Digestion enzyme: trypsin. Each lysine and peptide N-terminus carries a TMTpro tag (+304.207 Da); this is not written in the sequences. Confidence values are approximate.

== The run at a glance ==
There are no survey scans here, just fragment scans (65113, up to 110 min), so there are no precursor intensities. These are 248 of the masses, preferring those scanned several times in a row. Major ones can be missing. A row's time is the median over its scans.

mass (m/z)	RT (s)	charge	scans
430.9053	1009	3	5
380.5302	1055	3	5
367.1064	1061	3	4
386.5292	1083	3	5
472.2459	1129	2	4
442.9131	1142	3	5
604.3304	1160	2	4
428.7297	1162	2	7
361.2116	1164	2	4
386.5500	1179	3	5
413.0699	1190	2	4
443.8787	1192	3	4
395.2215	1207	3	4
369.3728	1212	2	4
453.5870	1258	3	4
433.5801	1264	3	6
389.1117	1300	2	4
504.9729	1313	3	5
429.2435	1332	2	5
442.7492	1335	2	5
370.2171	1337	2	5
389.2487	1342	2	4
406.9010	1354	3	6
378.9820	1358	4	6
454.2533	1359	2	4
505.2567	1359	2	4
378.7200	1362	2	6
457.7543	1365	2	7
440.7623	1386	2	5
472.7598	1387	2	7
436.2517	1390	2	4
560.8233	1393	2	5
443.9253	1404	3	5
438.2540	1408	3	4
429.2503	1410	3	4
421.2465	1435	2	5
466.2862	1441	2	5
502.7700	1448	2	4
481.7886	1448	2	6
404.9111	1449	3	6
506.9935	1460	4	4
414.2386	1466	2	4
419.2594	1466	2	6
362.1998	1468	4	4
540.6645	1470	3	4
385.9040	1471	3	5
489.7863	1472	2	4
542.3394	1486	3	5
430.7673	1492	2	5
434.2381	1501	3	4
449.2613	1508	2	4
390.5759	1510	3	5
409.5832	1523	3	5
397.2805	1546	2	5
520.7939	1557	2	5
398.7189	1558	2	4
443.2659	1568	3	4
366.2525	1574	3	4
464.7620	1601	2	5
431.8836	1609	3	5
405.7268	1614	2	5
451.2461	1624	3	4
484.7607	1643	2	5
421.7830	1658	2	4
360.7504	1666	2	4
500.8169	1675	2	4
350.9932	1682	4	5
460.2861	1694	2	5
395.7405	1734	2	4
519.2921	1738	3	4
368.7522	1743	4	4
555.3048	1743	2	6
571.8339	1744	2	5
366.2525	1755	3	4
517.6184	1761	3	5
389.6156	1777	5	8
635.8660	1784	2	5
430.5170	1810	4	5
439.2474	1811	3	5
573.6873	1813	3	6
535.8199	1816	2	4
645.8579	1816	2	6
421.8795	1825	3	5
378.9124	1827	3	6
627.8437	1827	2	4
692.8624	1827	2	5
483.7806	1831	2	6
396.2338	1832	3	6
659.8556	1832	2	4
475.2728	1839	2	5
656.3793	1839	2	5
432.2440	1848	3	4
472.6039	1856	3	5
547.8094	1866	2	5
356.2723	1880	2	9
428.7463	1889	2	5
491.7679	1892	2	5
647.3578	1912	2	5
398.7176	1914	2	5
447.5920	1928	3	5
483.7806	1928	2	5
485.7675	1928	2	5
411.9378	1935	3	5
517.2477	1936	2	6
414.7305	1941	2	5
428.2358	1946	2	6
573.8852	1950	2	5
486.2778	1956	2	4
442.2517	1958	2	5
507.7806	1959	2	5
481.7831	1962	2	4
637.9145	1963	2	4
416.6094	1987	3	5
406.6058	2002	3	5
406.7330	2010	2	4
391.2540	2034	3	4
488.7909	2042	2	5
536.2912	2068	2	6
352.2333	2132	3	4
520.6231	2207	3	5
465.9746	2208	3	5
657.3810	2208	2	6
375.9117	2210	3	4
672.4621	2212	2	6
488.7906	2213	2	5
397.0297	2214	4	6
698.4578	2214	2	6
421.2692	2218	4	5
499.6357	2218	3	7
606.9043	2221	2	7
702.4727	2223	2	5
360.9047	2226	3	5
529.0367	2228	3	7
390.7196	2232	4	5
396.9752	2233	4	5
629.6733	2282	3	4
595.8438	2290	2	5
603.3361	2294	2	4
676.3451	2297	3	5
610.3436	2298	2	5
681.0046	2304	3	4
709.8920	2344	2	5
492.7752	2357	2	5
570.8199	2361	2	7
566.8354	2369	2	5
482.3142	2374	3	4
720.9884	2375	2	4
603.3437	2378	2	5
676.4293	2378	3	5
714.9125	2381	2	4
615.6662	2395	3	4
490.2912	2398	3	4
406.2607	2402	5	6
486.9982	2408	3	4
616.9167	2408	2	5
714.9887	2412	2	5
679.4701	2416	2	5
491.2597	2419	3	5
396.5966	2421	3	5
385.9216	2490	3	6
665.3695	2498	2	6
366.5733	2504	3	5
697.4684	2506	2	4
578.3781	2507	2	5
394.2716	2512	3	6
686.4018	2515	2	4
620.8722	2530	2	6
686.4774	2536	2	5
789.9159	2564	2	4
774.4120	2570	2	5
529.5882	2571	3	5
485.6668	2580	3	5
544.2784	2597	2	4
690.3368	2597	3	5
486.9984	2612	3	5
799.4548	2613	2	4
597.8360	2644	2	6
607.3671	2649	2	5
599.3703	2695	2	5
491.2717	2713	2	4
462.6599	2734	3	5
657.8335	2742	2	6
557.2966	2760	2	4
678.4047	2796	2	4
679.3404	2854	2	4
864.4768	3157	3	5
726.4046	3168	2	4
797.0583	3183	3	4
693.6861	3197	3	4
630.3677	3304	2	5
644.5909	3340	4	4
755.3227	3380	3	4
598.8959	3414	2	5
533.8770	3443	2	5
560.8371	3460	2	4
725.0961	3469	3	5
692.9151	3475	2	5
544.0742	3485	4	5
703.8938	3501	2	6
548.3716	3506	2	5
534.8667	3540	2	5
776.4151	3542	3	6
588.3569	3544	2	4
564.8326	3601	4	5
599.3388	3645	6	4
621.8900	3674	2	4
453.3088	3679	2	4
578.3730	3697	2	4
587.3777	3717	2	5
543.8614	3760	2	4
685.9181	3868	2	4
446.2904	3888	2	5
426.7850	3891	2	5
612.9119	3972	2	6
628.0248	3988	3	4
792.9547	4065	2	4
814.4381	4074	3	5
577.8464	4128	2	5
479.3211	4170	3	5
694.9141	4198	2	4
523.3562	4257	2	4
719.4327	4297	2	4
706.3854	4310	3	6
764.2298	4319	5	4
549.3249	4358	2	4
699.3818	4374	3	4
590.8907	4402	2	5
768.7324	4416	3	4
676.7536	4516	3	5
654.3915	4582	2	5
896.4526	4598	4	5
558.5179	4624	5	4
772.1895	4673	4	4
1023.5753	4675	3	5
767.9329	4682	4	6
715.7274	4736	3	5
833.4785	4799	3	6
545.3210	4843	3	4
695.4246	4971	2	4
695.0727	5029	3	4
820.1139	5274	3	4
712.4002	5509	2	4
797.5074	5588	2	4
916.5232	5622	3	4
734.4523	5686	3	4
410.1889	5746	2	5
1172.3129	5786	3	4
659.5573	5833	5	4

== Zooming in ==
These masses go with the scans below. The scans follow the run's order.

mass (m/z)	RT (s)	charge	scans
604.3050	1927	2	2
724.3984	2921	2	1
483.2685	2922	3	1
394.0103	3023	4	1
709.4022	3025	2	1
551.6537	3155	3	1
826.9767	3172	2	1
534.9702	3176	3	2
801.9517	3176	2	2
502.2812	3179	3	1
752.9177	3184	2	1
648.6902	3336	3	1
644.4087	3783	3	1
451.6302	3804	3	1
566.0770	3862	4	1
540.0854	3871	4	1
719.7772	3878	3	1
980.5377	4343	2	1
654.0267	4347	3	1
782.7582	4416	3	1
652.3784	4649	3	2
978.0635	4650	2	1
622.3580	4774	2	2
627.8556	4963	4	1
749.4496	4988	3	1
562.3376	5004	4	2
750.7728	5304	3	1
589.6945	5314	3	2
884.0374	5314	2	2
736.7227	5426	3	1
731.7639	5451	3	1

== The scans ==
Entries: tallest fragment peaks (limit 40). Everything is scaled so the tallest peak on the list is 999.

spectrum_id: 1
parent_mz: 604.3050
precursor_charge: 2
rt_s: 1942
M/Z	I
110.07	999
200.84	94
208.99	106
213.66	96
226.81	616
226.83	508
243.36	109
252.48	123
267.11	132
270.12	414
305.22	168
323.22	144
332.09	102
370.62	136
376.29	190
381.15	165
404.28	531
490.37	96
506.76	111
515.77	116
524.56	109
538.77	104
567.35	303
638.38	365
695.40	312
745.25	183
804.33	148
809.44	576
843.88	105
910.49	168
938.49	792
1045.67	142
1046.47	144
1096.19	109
Marked peaks: 110.07 immonium H; 267.11 int EH; 270.12 y2; 305.22 whole tag; 376.29 a1; 381.15 y3-H2O; 404.28 b1; 567.35 b2; 638.38 b3; 695.40 b4; 804.33 y7; 809.44 b5; 910.49 a6; 938.49 b6
Top hit: VYAGNEHN (prob. 0.99)

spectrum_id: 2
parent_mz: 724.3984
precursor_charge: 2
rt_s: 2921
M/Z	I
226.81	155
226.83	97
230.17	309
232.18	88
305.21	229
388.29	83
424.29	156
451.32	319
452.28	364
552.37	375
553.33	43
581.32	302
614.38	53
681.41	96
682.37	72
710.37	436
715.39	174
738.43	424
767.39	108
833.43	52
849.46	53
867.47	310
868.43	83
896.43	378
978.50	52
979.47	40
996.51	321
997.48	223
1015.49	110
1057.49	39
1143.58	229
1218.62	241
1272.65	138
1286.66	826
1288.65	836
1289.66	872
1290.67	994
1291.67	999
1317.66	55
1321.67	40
Marked peaks: 305.21 whole tag; 424.29 a1; 451.32 y1; 452.28 b1; 552.37 y2; 553.33 a2; 581.32 b2; 681.41 y3; 682.37 a3; 710.37 b3; 715.39 prec-H2O++; 738.43 y4; 767.39 b4; 849.46 y5-H2O; 867.47 y5; 868.43 a5; 896.43 b5; 978.50 y6-H2O; 979.47 b6-H2O; 996.51 y6; 997.48 b6
Top hit: FEEGETK (prob. 0.99)

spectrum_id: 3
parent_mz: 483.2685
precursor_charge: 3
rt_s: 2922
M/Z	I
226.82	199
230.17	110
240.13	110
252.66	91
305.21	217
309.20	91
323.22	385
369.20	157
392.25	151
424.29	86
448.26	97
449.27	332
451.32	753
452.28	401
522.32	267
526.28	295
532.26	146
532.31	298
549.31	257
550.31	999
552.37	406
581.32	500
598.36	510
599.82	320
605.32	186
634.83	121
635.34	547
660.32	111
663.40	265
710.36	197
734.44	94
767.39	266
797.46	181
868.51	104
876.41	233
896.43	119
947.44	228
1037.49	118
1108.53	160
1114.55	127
The same neutral mass as scan 2, in a different charge state and at about the same time. Shared peaks include that scan's b1, b2, b3, b4, b5, y1 and y2.
Marked peaks: 305.21 whole tag; 424.29 a1; 451.32 y1; 452.28 b1; 552.37 y2; 581.32 b2; 663.40 y3-H2O; 710.36 b3; 767.39 b4; 896.43 b5
Top hit: FEEGETK (prob. 0.99)

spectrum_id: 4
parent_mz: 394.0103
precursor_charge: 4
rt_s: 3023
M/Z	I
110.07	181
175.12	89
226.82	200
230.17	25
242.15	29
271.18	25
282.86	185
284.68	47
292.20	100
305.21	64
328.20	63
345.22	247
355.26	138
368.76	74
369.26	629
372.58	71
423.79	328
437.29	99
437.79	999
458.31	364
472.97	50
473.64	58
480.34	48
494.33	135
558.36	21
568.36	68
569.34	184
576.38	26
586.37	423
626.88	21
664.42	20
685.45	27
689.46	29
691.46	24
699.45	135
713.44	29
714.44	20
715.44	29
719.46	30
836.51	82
Marked peaks: 110.07 immonium H; 175.12 y1; 242.15 int IQ; 271.18 y2-NH3; 292.20 b2+++; 305.21 whole tag; 328.20 y3-NH3; 345.22 y3; 369.26 b1++; 372.58 b4+++; 437.79 b2++; 458.31 y4; 494.33 b3++; 558.36 b4++; 569.34 y5-NH3; 586.37 y5; 699.45 y6; 836.51 y7
Top hit: KHIQLGLR (prob. 0.99)

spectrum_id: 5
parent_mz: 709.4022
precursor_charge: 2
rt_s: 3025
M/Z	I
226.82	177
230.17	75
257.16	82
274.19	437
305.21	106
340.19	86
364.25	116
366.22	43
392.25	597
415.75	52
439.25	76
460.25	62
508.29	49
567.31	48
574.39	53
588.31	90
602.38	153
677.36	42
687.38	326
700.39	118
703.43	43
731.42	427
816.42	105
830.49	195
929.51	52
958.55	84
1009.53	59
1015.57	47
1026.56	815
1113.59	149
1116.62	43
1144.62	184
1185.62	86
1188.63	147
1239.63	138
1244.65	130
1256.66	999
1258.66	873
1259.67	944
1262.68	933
Marked peaks: 257.16 y2-NH3; 274.19 y2; 305.21 whole tag; 340.19 int PIE; 364.25 a1; 392.25 b1; 439.25 int PIEV; 460.25 y4; 567.31 int PIEVQ; 574.39 a3; 588.31 y5; 602.38 b3; 687.38 y6; 700.39 prec-H2O++; 703.43 a4; 731.42 b4; 816.42 y7; 830.49 b5; 929.51 y8; 958.55 b6; 1009.53 y9-NH3; 1015.57 b7; 1026.56 y9; 1116.62 a8; 1144.62 b8
Top hit: SPIEVQGEVR (prob. 0.99)

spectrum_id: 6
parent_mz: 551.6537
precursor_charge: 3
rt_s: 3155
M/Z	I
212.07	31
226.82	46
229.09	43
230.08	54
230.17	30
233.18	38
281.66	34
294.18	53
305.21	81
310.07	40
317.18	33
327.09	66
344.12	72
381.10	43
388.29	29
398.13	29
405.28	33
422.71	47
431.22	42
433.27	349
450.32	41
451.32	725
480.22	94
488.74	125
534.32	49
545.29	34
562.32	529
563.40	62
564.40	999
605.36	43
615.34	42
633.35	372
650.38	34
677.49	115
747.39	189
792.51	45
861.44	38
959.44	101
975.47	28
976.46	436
Marked peaks: 229.09 int NN; 230.08 int ND; 305.21 whole tag; 344.12 int NND; 405.28 a1; 433.27 b1; 451.32 y1; 534.32 a2; 545.29 b2-NH3; 562.32 b2; 564.40 y2; 605.36 a3; 615.34 b3-H2O; 633.35 b3; 677.49 y3; 747.39 b4; 792.51 y4; 861.44 b5; 959.44 b6-NH3; 976.46 b6
Top hit: QEANNDILK (prob. 0.99)

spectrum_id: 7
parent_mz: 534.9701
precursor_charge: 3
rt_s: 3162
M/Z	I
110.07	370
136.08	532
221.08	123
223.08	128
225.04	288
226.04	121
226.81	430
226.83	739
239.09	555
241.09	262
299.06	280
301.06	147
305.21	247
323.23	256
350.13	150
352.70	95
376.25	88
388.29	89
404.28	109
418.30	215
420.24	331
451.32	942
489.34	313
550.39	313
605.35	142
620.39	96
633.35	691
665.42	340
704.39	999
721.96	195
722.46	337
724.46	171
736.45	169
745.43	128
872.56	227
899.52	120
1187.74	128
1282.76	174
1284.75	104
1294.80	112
Marked peaks: 136.08 immonium Y; 305.21 whole tag; 350.13 int YAD; 420.24 b1; 451.32 y1; 550.39 y2; 605.35 a3; 633.35 b3; 665.42 y3; 704.39 b4; 736.45 y4; 899.52 y5
Top hit: DNVAYADVK (prob. 0.99)

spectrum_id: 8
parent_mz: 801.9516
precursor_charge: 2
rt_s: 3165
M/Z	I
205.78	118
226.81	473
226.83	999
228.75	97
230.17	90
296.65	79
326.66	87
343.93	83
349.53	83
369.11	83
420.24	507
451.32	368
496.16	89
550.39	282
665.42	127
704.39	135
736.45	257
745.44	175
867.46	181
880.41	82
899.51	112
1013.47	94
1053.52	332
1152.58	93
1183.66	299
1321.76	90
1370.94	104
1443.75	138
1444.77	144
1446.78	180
Same neutral mass as scan 7, in a different charge state and at about the same time. Shared peaks include that scan's b1, b4, y1, y2, y3, y4 and y5.
Marked peaks: 420.24 b1; 451.32 y1; 550.39 y2; 665.42 y3; 704.39 b4; 736.45 y4; 867.46 b5; 899.51 y5; 1053.52 b7; 1152.58 b8; 1183.66 y8
Top hit: DNVAYADVK (prob. 0.99)

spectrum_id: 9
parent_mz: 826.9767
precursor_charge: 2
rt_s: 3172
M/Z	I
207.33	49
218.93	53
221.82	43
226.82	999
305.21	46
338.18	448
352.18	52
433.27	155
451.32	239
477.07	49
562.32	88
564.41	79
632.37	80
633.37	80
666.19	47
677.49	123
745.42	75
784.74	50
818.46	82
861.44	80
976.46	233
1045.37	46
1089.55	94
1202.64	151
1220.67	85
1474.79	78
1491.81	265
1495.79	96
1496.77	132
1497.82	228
The same neutral mass as scan 6, at another charge and at about the same time. The peaks in common include scan 6's b1, b2, b5, b6, y1, y2 and y3.
Marked peaks: 305.21 whole tag; 433.27 b1; 451.32 y1; 562.32 b2; 564.41 y2; 677.49 y3; 818.46 prec-NH3++; 861.44 b5; 976.46 b6; 1089.55 b7; 1202.64 b8; 1220.67 y8
Top hit: QEANNDILK (prob. 0.99)

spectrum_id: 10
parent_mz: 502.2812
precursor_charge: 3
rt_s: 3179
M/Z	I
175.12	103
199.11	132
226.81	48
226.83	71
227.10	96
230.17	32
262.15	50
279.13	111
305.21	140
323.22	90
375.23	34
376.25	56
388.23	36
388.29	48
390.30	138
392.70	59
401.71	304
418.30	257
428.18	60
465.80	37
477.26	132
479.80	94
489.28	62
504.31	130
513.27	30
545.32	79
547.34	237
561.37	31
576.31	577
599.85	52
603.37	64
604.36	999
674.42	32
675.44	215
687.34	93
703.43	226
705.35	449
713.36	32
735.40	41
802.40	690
Marked peaks: 175.12 y1; 199.11 int PE-CO; 227.10 int PE; 262.15 y2; 305.21 whole tag; 375.23 y3; 390.30 a1; 392.70 y7-H2O++; 401.71 y7++; 418.30 b1; 428.18 int PESN; 489.28 y4; 547.34 b2; 576.31 y5; 604.36 b3; 675.44 a4; 687.34 y6-H2O; 703.43 b4; 705.35 y6; 802.40 y7
Top hit: IEGVPESNISR (prob. 0.99)

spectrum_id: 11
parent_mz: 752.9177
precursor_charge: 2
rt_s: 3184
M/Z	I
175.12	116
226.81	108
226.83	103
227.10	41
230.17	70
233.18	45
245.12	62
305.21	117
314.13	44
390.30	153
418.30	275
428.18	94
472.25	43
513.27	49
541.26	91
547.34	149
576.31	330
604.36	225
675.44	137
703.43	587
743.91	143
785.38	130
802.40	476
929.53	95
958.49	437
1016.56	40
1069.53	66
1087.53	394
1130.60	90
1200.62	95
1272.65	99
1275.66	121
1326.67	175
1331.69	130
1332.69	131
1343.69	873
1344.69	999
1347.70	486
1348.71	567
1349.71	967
Same neutral mass as scan 10, in a different charge state and at about the same time. Recurring here: scan 10's b1, b2, b3, b4, y1, y5 and y7.
Marked peaks: 175.12 y1; 227.10 int PE; 245.12 y2-NH3; 305.21 whole tag; 314.13 int PES; 390.30 a1; 418.30 b1; 428.18 int PESN; 472.25 y4-NH3; 541.26 int PESNI; 547.34 b2; 576.31 y5; 604.36 b3; 675.44 a4; 703.43 b4; 743.91 prec-H2O++; 785.38 y7-NH3; 802.40 y7; 929.53 b6; 958.49 y9; 1016.56 b7; 1069.53 y10-H2O; 1087.53 y10; 1130.60 b8
Top hit: IEGVPESNISR (prob. 0.99)

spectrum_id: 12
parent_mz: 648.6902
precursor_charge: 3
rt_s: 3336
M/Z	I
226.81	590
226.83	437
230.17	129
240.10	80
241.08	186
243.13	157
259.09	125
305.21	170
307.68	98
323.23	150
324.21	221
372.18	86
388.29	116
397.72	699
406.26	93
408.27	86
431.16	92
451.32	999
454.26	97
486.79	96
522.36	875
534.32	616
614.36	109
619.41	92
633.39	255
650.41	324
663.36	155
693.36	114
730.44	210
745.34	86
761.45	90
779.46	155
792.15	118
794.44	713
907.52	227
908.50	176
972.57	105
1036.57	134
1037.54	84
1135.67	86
Marked peaks: 241.08 int EE-H2O; 243.13 int LE; 259.09 int EE; 305.21 whole tag; 372.18 int LEE; 406.26 b1; 451.32 y1; 522.36 y2; 534.32 b2; 619.41 a3; 633.39 y3-NH3; 650.41 y3; 730.44 b4-CH4SO; 761.45 y4-H2O; 779.46 y4; 794.44 b4; 907.52 b5; 908.50 y5; 972.57 b6-CH4SO; 1036.57 b6; 1037.54 y6
Top hit: TQLM(+15.99)LEEEQAK (prob. 0.99)

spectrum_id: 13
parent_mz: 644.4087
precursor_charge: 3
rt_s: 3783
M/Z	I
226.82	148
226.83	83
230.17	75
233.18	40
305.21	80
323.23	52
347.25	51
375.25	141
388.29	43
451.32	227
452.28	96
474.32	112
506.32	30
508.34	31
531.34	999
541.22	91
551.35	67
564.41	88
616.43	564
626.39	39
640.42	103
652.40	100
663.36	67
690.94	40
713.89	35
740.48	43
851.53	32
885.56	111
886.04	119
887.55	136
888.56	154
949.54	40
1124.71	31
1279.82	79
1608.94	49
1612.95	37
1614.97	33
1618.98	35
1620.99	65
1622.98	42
Marked peaks: 305.21 whole tag; 451.32 y1; 452.28 b1; 551.35 b2; 640.42 y6++; 652.40 b3; 690.94 y7++; 740.48 y8++; 949.54 b6; 1279.82 y6
Top hit: FVTPAEVKK (prob. 0.99)

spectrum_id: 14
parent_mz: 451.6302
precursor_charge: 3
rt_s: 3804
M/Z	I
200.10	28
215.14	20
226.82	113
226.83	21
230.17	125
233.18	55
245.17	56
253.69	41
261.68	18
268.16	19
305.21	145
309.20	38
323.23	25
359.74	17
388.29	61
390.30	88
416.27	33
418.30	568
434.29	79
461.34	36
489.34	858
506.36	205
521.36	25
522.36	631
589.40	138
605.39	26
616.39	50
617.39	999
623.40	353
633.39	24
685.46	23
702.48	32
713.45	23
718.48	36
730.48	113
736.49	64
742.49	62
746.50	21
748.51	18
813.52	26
Marked peaks: 200.10 int AQ; 215.14 int LT; 261.68 y2++; 305.21 whole tag; 359.74 y4-H2O++; 390.30 a1; 418.30 b1; 434.29 y1-NH3; 461.34 a2; 489.34 b2; 522.36 y2; 589.40 a3; 605.39 y3-H2O; 617.39 b3; 623.40 y3; 702.48 a4; 713.45 b4-NH3; 718.48 y4-H2O; 730.48 b4; 736.49 y4; 813.52 b5-H2O
Top hit: LAQLTAK (prob. 0.99)

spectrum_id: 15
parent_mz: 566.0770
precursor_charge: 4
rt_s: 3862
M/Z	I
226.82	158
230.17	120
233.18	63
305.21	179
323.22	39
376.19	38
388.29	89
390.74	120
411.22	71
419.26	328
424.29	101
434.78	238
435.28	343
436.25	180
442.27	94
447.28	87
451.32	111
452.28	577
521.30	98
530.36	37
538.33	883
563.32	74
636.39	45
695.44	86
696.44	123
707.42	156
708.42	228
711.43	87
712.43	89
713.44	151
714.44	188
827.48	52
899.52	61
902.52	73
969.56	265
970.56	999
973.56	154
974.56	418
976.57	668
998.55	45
Marked peaks: 305.21 whole tag; 390.74 b4++; 442.27 b1; 447.28 b5++; 451.32 y1; 563.32 b7-H2O++; 636.39 y3
Top hit: HPLQLYSLGTPNGQK (prob. 0.90)

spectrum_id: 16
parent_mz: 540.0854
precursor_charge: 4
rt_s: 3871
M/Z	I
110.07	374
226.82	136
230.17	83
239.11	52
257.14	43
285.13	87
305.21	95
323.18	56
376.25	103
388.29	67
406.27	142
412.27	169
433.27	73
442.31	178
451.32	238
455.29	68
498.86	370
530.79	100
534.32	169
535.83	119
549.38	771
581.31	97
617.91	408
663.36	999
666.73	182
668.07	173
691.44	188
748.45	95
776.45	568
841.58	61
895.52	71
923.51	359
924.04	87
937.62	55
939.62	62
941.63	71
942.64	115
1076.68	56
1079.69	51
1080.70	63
Marked peaks: 110.07 immonium H; 239.11 int HT; 257.14 int FH-CO; 285.13 int FH; 305.21 whole tag; 376.25 b1; 412.27 y5+++; 433.27 b2; 442.31 y2++; 451.32 y1; 498.86 y3++; 530.79 b7++; 534.32 b3; 549.38 y4++; 581.31 b8++; 617.91 y5++; 663.36 b4; 691.44 y6++; 748.45 a5; 776.45 b5; 895.52 a6; 923.51 b6
Top hit: AGTEIFHTLKK (prob. 0.99)

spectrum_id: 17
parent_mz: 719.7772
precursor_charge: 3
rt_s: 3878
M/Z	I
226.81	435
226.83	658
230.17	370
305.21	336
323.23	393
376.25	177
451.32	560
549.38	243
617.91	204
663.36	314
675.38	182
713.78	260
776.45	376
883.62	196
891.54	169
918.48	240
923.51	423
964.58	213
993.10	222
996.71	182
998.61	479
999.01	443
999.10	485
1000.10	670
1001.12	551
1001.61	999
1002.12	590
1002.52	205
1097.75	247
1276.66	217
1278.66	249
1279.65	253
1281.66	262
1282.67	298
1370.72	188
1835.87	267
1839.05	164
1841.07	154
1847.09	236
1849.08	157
The same neutral mass as scan 16, at another charge and at about the same time. The peaks in common include that scan's b1, b4, b5, b6, y1, y4++ and y5++.
Marked peaks: 305.21 whole tag; 376.25 b1; 451.32 y1; 549.38 y4++; 617.91 y5++; 663.36 b4; 713.78 prec-H2O+++; 776.45 b5; 883.62 y2; 891.54 y10++; 923.51 b6; 996.71 y3; 1097.75 y4
Top hit: AGTEIFHTLKK (prob. 0.99)

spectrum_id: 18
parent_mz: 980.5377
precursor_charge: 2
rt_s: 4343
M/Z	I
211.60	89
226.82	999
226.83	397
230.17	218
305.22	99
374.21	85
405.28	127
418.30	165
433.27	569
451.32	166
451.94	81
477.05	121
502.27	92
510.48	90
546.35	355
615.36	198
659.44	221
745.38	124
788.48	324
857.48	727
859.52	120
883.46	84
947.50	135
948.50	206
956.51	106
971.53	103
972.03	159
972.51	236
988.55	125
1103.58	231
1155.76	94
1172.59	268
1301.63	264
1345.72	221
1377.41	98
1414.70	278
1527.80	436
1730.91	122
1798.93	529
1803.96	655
Marked peaks: 305.22 whole tag; 374.21 y3; 405.28 a1; 433.27 b1; 502.27 y4; 546.35 b2; 615.36 y5; 659.44 b3; 788.48 b4; 857.48 y7; 859.52 b5; 971.53 prec-H2O++; 972.03 prec-NH3++; 972.51 y8; 988.55 b6; 1103.58 b7; 1172.59 y10; 1301.63 y11; 1345.72 b9; 1414.70 y12; 1527.80 y13
Top hit: QLLEAEDLEIQAQR (prob. 0.99)

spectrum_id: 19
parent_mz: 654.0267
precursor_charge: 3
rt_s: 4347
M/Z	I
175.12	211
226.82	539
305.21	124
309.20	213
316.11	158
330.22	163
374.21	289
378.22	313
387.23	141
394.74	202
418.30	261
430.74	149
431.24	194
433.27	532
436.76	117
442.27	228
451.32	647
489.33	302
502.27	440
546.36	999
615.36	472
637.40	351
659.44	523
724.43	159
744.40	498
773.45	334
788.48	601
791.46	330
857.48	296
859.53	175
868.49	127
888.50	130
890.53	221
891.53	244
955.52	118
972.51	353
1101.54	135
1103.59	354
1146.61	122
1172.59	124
Same neutral mass as scan 18, at another charge and at about the same time. Shared peaks include scan 18's b5, b7, y3, y4, y5, y7, y8 and y10.
Marked peaks: 175.12 y1; 305.21 whole tag; 316.11 int AED; 374.21 y3; 433.27 b1; 502.27 y4; 546.36 b2; 615.36 y5; 659.44 b3; 744.40 y6; 788.48 b4; 857.48 y7; 859.53 b5; 972.51 y8; 1101.54 y9; 1103.59 b7; 1172.59 y10
Top hit: QLLEAEDLEIQAQR (prob. 0.99)

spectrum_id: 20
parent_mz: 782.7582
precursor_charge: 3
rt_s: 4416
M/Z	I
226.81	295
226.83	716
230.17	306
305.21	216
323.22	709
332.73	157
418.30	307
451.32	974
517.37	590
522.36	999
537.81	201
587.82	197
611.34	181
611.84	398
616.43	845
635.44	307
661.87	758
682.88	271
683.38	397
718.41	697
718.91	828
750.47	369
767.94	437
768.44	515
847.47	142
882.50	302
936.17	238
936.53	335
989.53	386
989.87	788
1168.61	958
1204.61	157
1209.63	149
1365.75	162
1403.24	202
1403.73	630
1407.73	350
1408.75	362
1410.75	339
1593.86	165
Marked peaks: 305.21 whole tag; 418.30 b1; 451.32 y1; 517.37 b2; 522.36 y2; 616.43 b3; 635.44 y3; 750.47 y4; 936.53 y6; 1168.61 b9; 1410.75 b11
Top hit: IVVEDN(-17.03)GPGIEGEDLAK (prob. 0.65); or another sequence or form (prob. 0.35)

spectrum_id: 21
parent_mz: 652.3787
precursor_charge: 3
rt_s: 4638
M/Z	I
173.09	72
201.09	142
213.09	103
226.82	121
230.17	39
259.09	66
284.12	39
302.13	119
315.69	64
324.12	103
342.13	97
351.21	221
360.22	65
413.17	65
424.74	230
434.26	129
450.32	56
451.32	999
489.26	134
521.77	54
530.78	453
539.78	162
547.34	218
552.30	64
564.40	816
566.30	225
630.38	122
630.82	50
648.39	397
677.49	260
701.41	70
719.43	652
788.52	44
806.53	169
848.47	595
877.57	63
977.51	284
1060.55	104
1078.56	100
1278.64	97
Marked peaks: 173.09 int TA; 201.09 int AE; 259.09 int EE; 284.12 int TAE-H2O; 302.13 int TAE; 434.26 b1; 451.32 y1; 547.34 b2; 564.40 y2; 630.38 b3-H2O; 648.39 b3; 677.49 y3; 701.41 b4-H2O; 719.43 b4; 788.52 y4-H2O; 806.53 y4; 848.47 b5; 877.57 y5; 977.51 b6; 1060.55 b7-H2O; 1078.56 b7; 1278.64 b9
Top hit: EITAEETAELLK (prob. 0.99)

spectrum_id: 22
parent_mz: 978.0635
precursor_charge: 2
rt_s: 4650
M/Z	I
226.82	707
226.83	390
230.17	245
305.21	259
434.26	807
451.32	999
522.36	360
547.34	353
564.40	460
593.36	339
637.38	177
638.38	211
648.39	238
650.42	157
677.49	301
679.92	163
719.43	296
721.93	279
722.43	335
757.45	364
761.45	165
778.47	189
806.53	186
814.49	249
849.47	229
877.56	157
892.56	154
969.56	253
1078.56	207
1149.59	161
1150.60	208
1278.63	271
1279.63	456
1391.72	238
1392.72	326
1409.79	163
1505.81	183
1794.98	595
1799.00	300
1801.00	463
Same neutral mass as scan 21, in a different charge state and at about the same time. Shared peaks include scan 21's b4, b7, b9, y1, y2, y3, y4 and y5.
Marked peaks: 305.21 whole tag; 434.26 b1; 451.32 y1; 547.34 b2; 564.40 y2; 648.39 b3; 677.49 y3; 719.43 b4; 806.53 y4; 877.56 y5; 1078.56 b7; 1149.59 b8; 1150.60 b8 13C; 1278.63 b9; 1391.72 b10; 1392.72 b10 13C
Top hit: EITAEETAELLK (prob. 0.99)

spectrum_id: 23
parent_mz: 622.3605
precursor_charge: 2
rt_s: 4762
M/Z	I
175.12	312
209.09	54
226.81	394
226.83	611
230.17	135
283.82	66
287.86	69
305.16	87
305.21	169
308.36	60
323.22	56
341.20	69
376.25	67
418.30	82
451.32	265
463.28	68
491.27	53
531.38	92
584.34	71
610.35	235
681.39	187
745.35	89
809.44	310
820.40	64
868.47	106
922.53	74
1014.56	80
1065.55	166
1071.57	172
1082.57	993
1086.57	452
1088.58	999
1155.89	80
Marked peaks: 175.12 y1; 305.16 y2-NH3; 305.21 whole tag; 376.25 b1; 463.28 b2; 610.35 b3; 681.39 b4; 809.44 b5; 868.47 y7; 922.53 b6
Top hit: ASFAQLFR (prob. 0.95)

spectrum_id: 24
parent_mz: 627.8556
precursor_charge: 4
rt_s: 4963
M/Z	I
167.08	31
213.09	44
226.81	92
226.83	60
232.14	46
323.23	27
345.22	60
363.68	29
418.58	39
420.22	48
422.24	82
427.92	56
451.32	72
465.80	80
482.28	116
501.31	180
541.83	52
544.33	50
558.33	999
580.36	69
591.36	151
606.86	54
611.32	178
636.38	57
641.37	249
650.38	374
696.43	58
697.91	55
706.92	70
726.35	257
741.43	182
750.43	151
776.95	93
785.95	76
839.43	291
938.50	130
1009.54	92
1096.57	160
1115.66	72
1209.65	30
Marked peaks: 232.14 y2; 345.22 y3; 363.68 y6++; 420.22 y7++; 465.80 b5++; 482.28 y4; 501.31 b6++; 558.33 b7++; 606.86 b8++; 611.32 y5; 641.37 b9-H2O++; 650.38 b9++; 697.91 b10-H2O++; 706.92 b10++; 726.35 y6; 741.43 b11-H2O++; 750.43 b11++; 776.95 b12-H2O++; 785.95 b12++; 839.43 y7; 938.50 y8; 1009.54 y9; 1096.57 y10; 1115.66 b7; 1209.65 y11
Top hit: RWLAVANPSLSAVLDEHLGR (prob. 0.99)

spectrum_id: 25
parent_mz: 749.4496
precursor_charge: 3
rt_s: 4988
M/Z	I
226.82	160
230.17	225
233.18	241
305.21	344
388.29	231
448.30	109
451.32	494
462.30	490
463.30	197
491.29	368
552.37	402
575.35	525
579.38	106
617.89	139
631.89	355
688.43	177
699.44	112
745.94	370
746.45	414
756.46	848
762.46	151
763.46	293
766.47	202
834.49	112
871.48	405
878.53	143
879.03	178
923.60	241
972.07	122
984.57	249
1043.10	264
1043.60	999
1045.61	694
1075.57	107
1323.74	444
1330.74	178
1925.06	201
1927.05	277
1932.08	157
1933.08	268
Marked peaks: 305.21 whole tag; 451.32 y1; 462.30 b2++; 463.30 a1; 491.29 b1; 552.37 y2; 575.35 b4++; 631.89 b5++; 688.43 b6++; 699.44 y3; 745.94 b7++; 746.45 b7++ 13C; 756.46 y4; 871.48 y5; 878.53 y10++; 879.03 y10++ 13C; 923.60 b2; 984.57 y6; 1323.74 y9
Top hit: WKPEILDGFTK (prob. 0.99)

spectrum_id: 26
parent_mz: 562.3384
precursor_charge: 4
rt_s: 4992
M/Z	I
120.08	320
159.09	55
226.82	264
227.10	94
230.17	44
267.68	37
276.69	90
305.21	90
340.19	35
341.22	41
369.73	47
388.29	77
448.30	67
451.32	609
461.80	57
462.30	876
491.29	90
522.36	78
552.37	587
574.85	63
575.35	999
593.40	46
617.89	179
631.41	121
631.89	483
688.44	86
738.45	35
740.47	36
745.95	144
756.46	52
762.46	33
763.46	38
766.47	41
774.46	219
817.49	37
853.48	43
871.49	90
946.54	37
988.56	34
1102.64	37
The same neutral mass as scan 25, at another charge and at about the same time. Shared peaks include that scan's b4++, b5++, b6++, b7++, y1, y2, y4 and y5.
Marked peaks: 120.08 immonium F; 159.09 immonium W; 227.10 int PE; 267.68 y2-H2O++; 276.69 y2++; 305.21 whole tag; 340.19 int PEI; 341.22 y3-H2O++; 369.73 y4-H2O++; 451.32 y1; 462.30 b2++; 491.29 b1; 552.37 y2; 575.35 b4++; 631.89 b5++; 688.44 b6++; 738.45 y4-H2O; 745.95 b7++; 756.46 y4; 774.46 b8++; 853.48 y5-H2O; 871.49 y5
Top hit: WKPEILDGFTK (prob. 0.99)

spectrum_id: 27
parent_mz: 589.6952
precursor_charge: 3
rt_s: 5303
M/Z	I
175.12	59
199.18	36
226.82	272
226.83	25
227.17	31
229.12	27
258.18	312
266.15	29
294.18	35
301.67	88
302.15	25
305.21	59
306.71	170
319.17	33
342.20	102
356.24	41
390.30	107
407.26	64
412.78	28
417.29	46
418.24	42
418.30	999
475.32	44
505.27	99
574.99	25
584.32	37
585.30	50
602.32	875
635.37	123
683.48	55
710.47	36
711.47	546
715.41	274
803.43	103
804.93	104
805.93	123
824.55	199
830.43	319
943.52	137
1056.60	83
Marked peaks: 175.12 y1; 199.18 int LI-CO; 227.17 int LI; 229.12 int ID; 294.18 int PPV; 301.67 y6++; 302.15 y3-NH3; 305.21 whole tag; 319.17 y3; 342.20 int LID; 390.30 a1; 407.26 int PPVL; 418.24 y4; 418.30 b1; 505.27 y5; 584.32 y6-H2O; 585.30 y6-NH3; 602.32 y6; 635.37 int PPVLID; 683.48 a4; 711.47 b4; 715.41 y7; 824.55 b5; 830.43 y8; 943.52 y9; 1056.60 y10
Top hit: IPPVLIDLPSVSGR (prob. 0.99)

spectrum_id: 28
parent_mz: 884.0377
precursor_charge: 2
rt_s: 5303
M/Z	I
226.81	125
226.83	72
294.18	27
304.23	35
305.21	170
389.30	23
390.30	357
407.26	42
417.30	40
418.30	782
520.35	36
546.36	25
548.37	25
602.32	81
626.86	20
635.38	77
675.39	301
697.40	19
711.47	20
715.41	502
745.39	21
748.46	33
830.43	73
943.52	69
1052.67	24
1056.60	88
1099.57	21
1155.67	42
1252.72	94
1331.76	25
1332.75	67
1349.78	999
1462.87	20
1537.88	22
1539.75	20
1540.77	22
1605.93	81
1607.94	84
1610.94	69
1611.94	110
Same neutral mass as scan 27, in a different charge state and at about the same time. Shared peaks include that scan's b1, b4, y6, y7, y8, y9 and y10.
Marked peaks: 294.18 int PPV; 305.21 whole tag; 390.30 a1; 407.26 int PPVL; 418.30 b1; 520.35 int PPVLI; 602.32 y6; 626.86 y12++; 635.38 int PPVLID; 675.39 y13++; 697.40 y7-H2O; 711.47 b4; 715.41 y7; 830.43 y8; 943.52 y9; 1052.67 b7; 1056.60 y10; 1155.67 y11; 1252.72 y12; 1331.76 y13-H2O; 1332.75 y13-NH3; 1349.78 y13
Top hit: IPPVLIDLPSVSGR (prob. 0.99)

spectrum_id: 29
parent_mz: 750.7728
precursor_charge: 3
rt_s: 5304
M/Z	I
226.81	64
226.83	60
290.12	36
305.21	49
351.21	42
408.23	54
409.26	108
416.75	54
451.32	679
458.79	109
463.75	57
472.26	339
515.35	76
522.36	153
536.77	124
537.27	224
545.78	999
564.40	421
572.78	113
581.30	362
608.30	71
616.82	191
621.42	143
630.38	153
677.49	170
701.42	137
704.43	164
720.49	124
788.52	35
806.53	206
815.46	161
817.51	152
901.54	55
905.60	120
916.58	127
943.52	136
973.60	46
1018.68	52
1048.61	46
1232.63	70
Marked peaks: 290.12 int M(+15.99)AA; 305.21 whole tag; 451.32 y1; 515.35 b2; 564.40 y2; 630.38 b3; 677.49 y3; 701.42 b4; 788.52 y4-H2O; 806.53 y4; 815.46 b5; 905.60 y5; 943.52 b6; 1018.68 y6; 1232.63 b9
Top hit: PLDANQM(+15.99)AALVELLK (prob. 0.99)

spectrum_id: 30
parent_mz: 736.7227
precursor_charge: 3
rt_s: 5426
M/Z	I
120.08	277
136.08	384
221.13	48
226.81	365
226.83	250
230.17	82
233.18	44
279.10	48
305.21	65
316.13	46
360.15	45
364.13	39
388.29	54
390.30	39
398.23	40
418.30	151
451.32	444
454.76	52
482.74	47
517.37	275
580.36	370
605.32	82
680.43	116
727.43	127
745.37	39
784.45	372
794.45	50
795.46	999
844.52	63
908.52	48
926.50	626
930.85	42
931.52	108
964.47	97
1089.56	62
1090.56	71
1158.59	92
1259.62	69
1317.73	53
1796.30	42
Marked peaks: 120.08 immonium F; 136.08 immonium Y; 279.10 int YD; 305.21 whole tag; 390.30 a1; 418.30 b1; 451.32 y1; 517.37 b2; 580.36 y2; 680.43 b3; 727.43 y3; 784.45 y4; 795.46 b4; 926.50 b5; 931.52 y5; 1089.56 b6; 1090.56 b6 13C; 1158.59 b7-H2O; 1259.62 b8-H2O
Top hit: LVYDMYSTFGFEK (prob. 0.99)

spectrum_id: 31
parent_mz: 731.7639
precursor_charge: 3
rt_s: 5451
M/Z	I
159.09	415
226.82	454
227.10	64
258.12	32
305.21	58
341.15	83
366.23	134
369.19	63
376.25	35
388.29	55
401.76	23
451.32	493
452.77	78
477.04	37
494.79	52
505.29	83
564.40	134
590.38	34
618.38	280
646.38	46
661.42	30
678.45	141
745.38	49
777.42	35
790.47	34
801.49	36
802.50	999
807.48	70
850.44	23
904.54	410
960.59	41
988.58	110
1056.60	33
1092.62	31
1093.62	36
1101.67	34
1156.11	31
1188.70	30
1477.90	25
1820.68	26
Marked peaks: 159.09 immonium W; 227.10 int PE; 258.12 int AW; 305.21 whole tag; 341.15 int PEN; 376.25 b1; 451.32 y1; 452.77 y5++; 505.29 b2; 564.40 y2; 590.38 a3; 618.38 b3; 661.42 y3-NH3; 678.45 y3; 802.50 b5; 807.48 y4; 904.54 y5; 960.59 a6; 988.58 b6; 1092.62 y7; 1093.62 y7 13C; 1101.67 b7; 1188.70 b8
Top hit: AELLAWISTPENIK (prob. 0.99)

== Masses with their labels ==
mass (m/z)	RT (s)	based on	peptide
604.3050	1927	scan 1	VYAGNEHN
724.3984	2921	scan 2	FEEGETK
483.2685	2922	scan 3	FEEGETK
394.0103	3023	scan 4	KHIQLGLR
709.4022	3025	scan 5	SPIEVQGEVR
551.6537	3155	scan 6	QEANNDILK
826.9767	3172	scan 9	QEANNDILK
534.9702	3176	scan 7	DNVAYADVK
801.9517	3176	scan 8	DNVAYADVK
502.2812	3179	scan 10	IEGVPESNISR
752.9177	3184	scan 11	IEGVPESNISR
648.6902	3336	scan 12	TQLM(+15.99)LEEEQAK
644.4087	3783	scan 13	FVTPAEVKK
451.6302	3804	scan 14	LAQLTAK
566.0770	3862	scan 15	HPLQLYSLGTPNGQK
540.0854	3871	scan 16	AGTEIFHTLKK
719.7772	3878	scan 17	AGTEIFHTLKK
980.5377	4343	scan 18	QLLEAEDLEIQAQR
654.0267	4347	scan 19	QLLEAEDLEIQAQR
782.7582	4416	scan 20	IVVEDN(-17.03)GPGIEGEDLAK (uncertain)
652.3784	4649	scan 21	EITAEETAELLK
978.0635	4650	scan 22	EITAEETAELLK
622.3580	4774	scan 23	ASFAQLFR
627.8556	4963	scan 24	RWLAVANPSLSAVLDEHLGR
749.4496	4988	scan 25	WKPEILDGFTK
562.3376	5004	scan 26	WKPEILDGFTK
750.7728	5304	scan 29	PLDANQM(+15.99)AALVELLK
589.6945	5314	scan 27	IPPVLIDLPSVSGR
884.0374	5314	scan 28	IPPVLIDLPSVSGR
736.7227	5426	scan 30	LVYDMYSTFGFEK
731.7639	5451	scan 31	AELLAWISTPENIK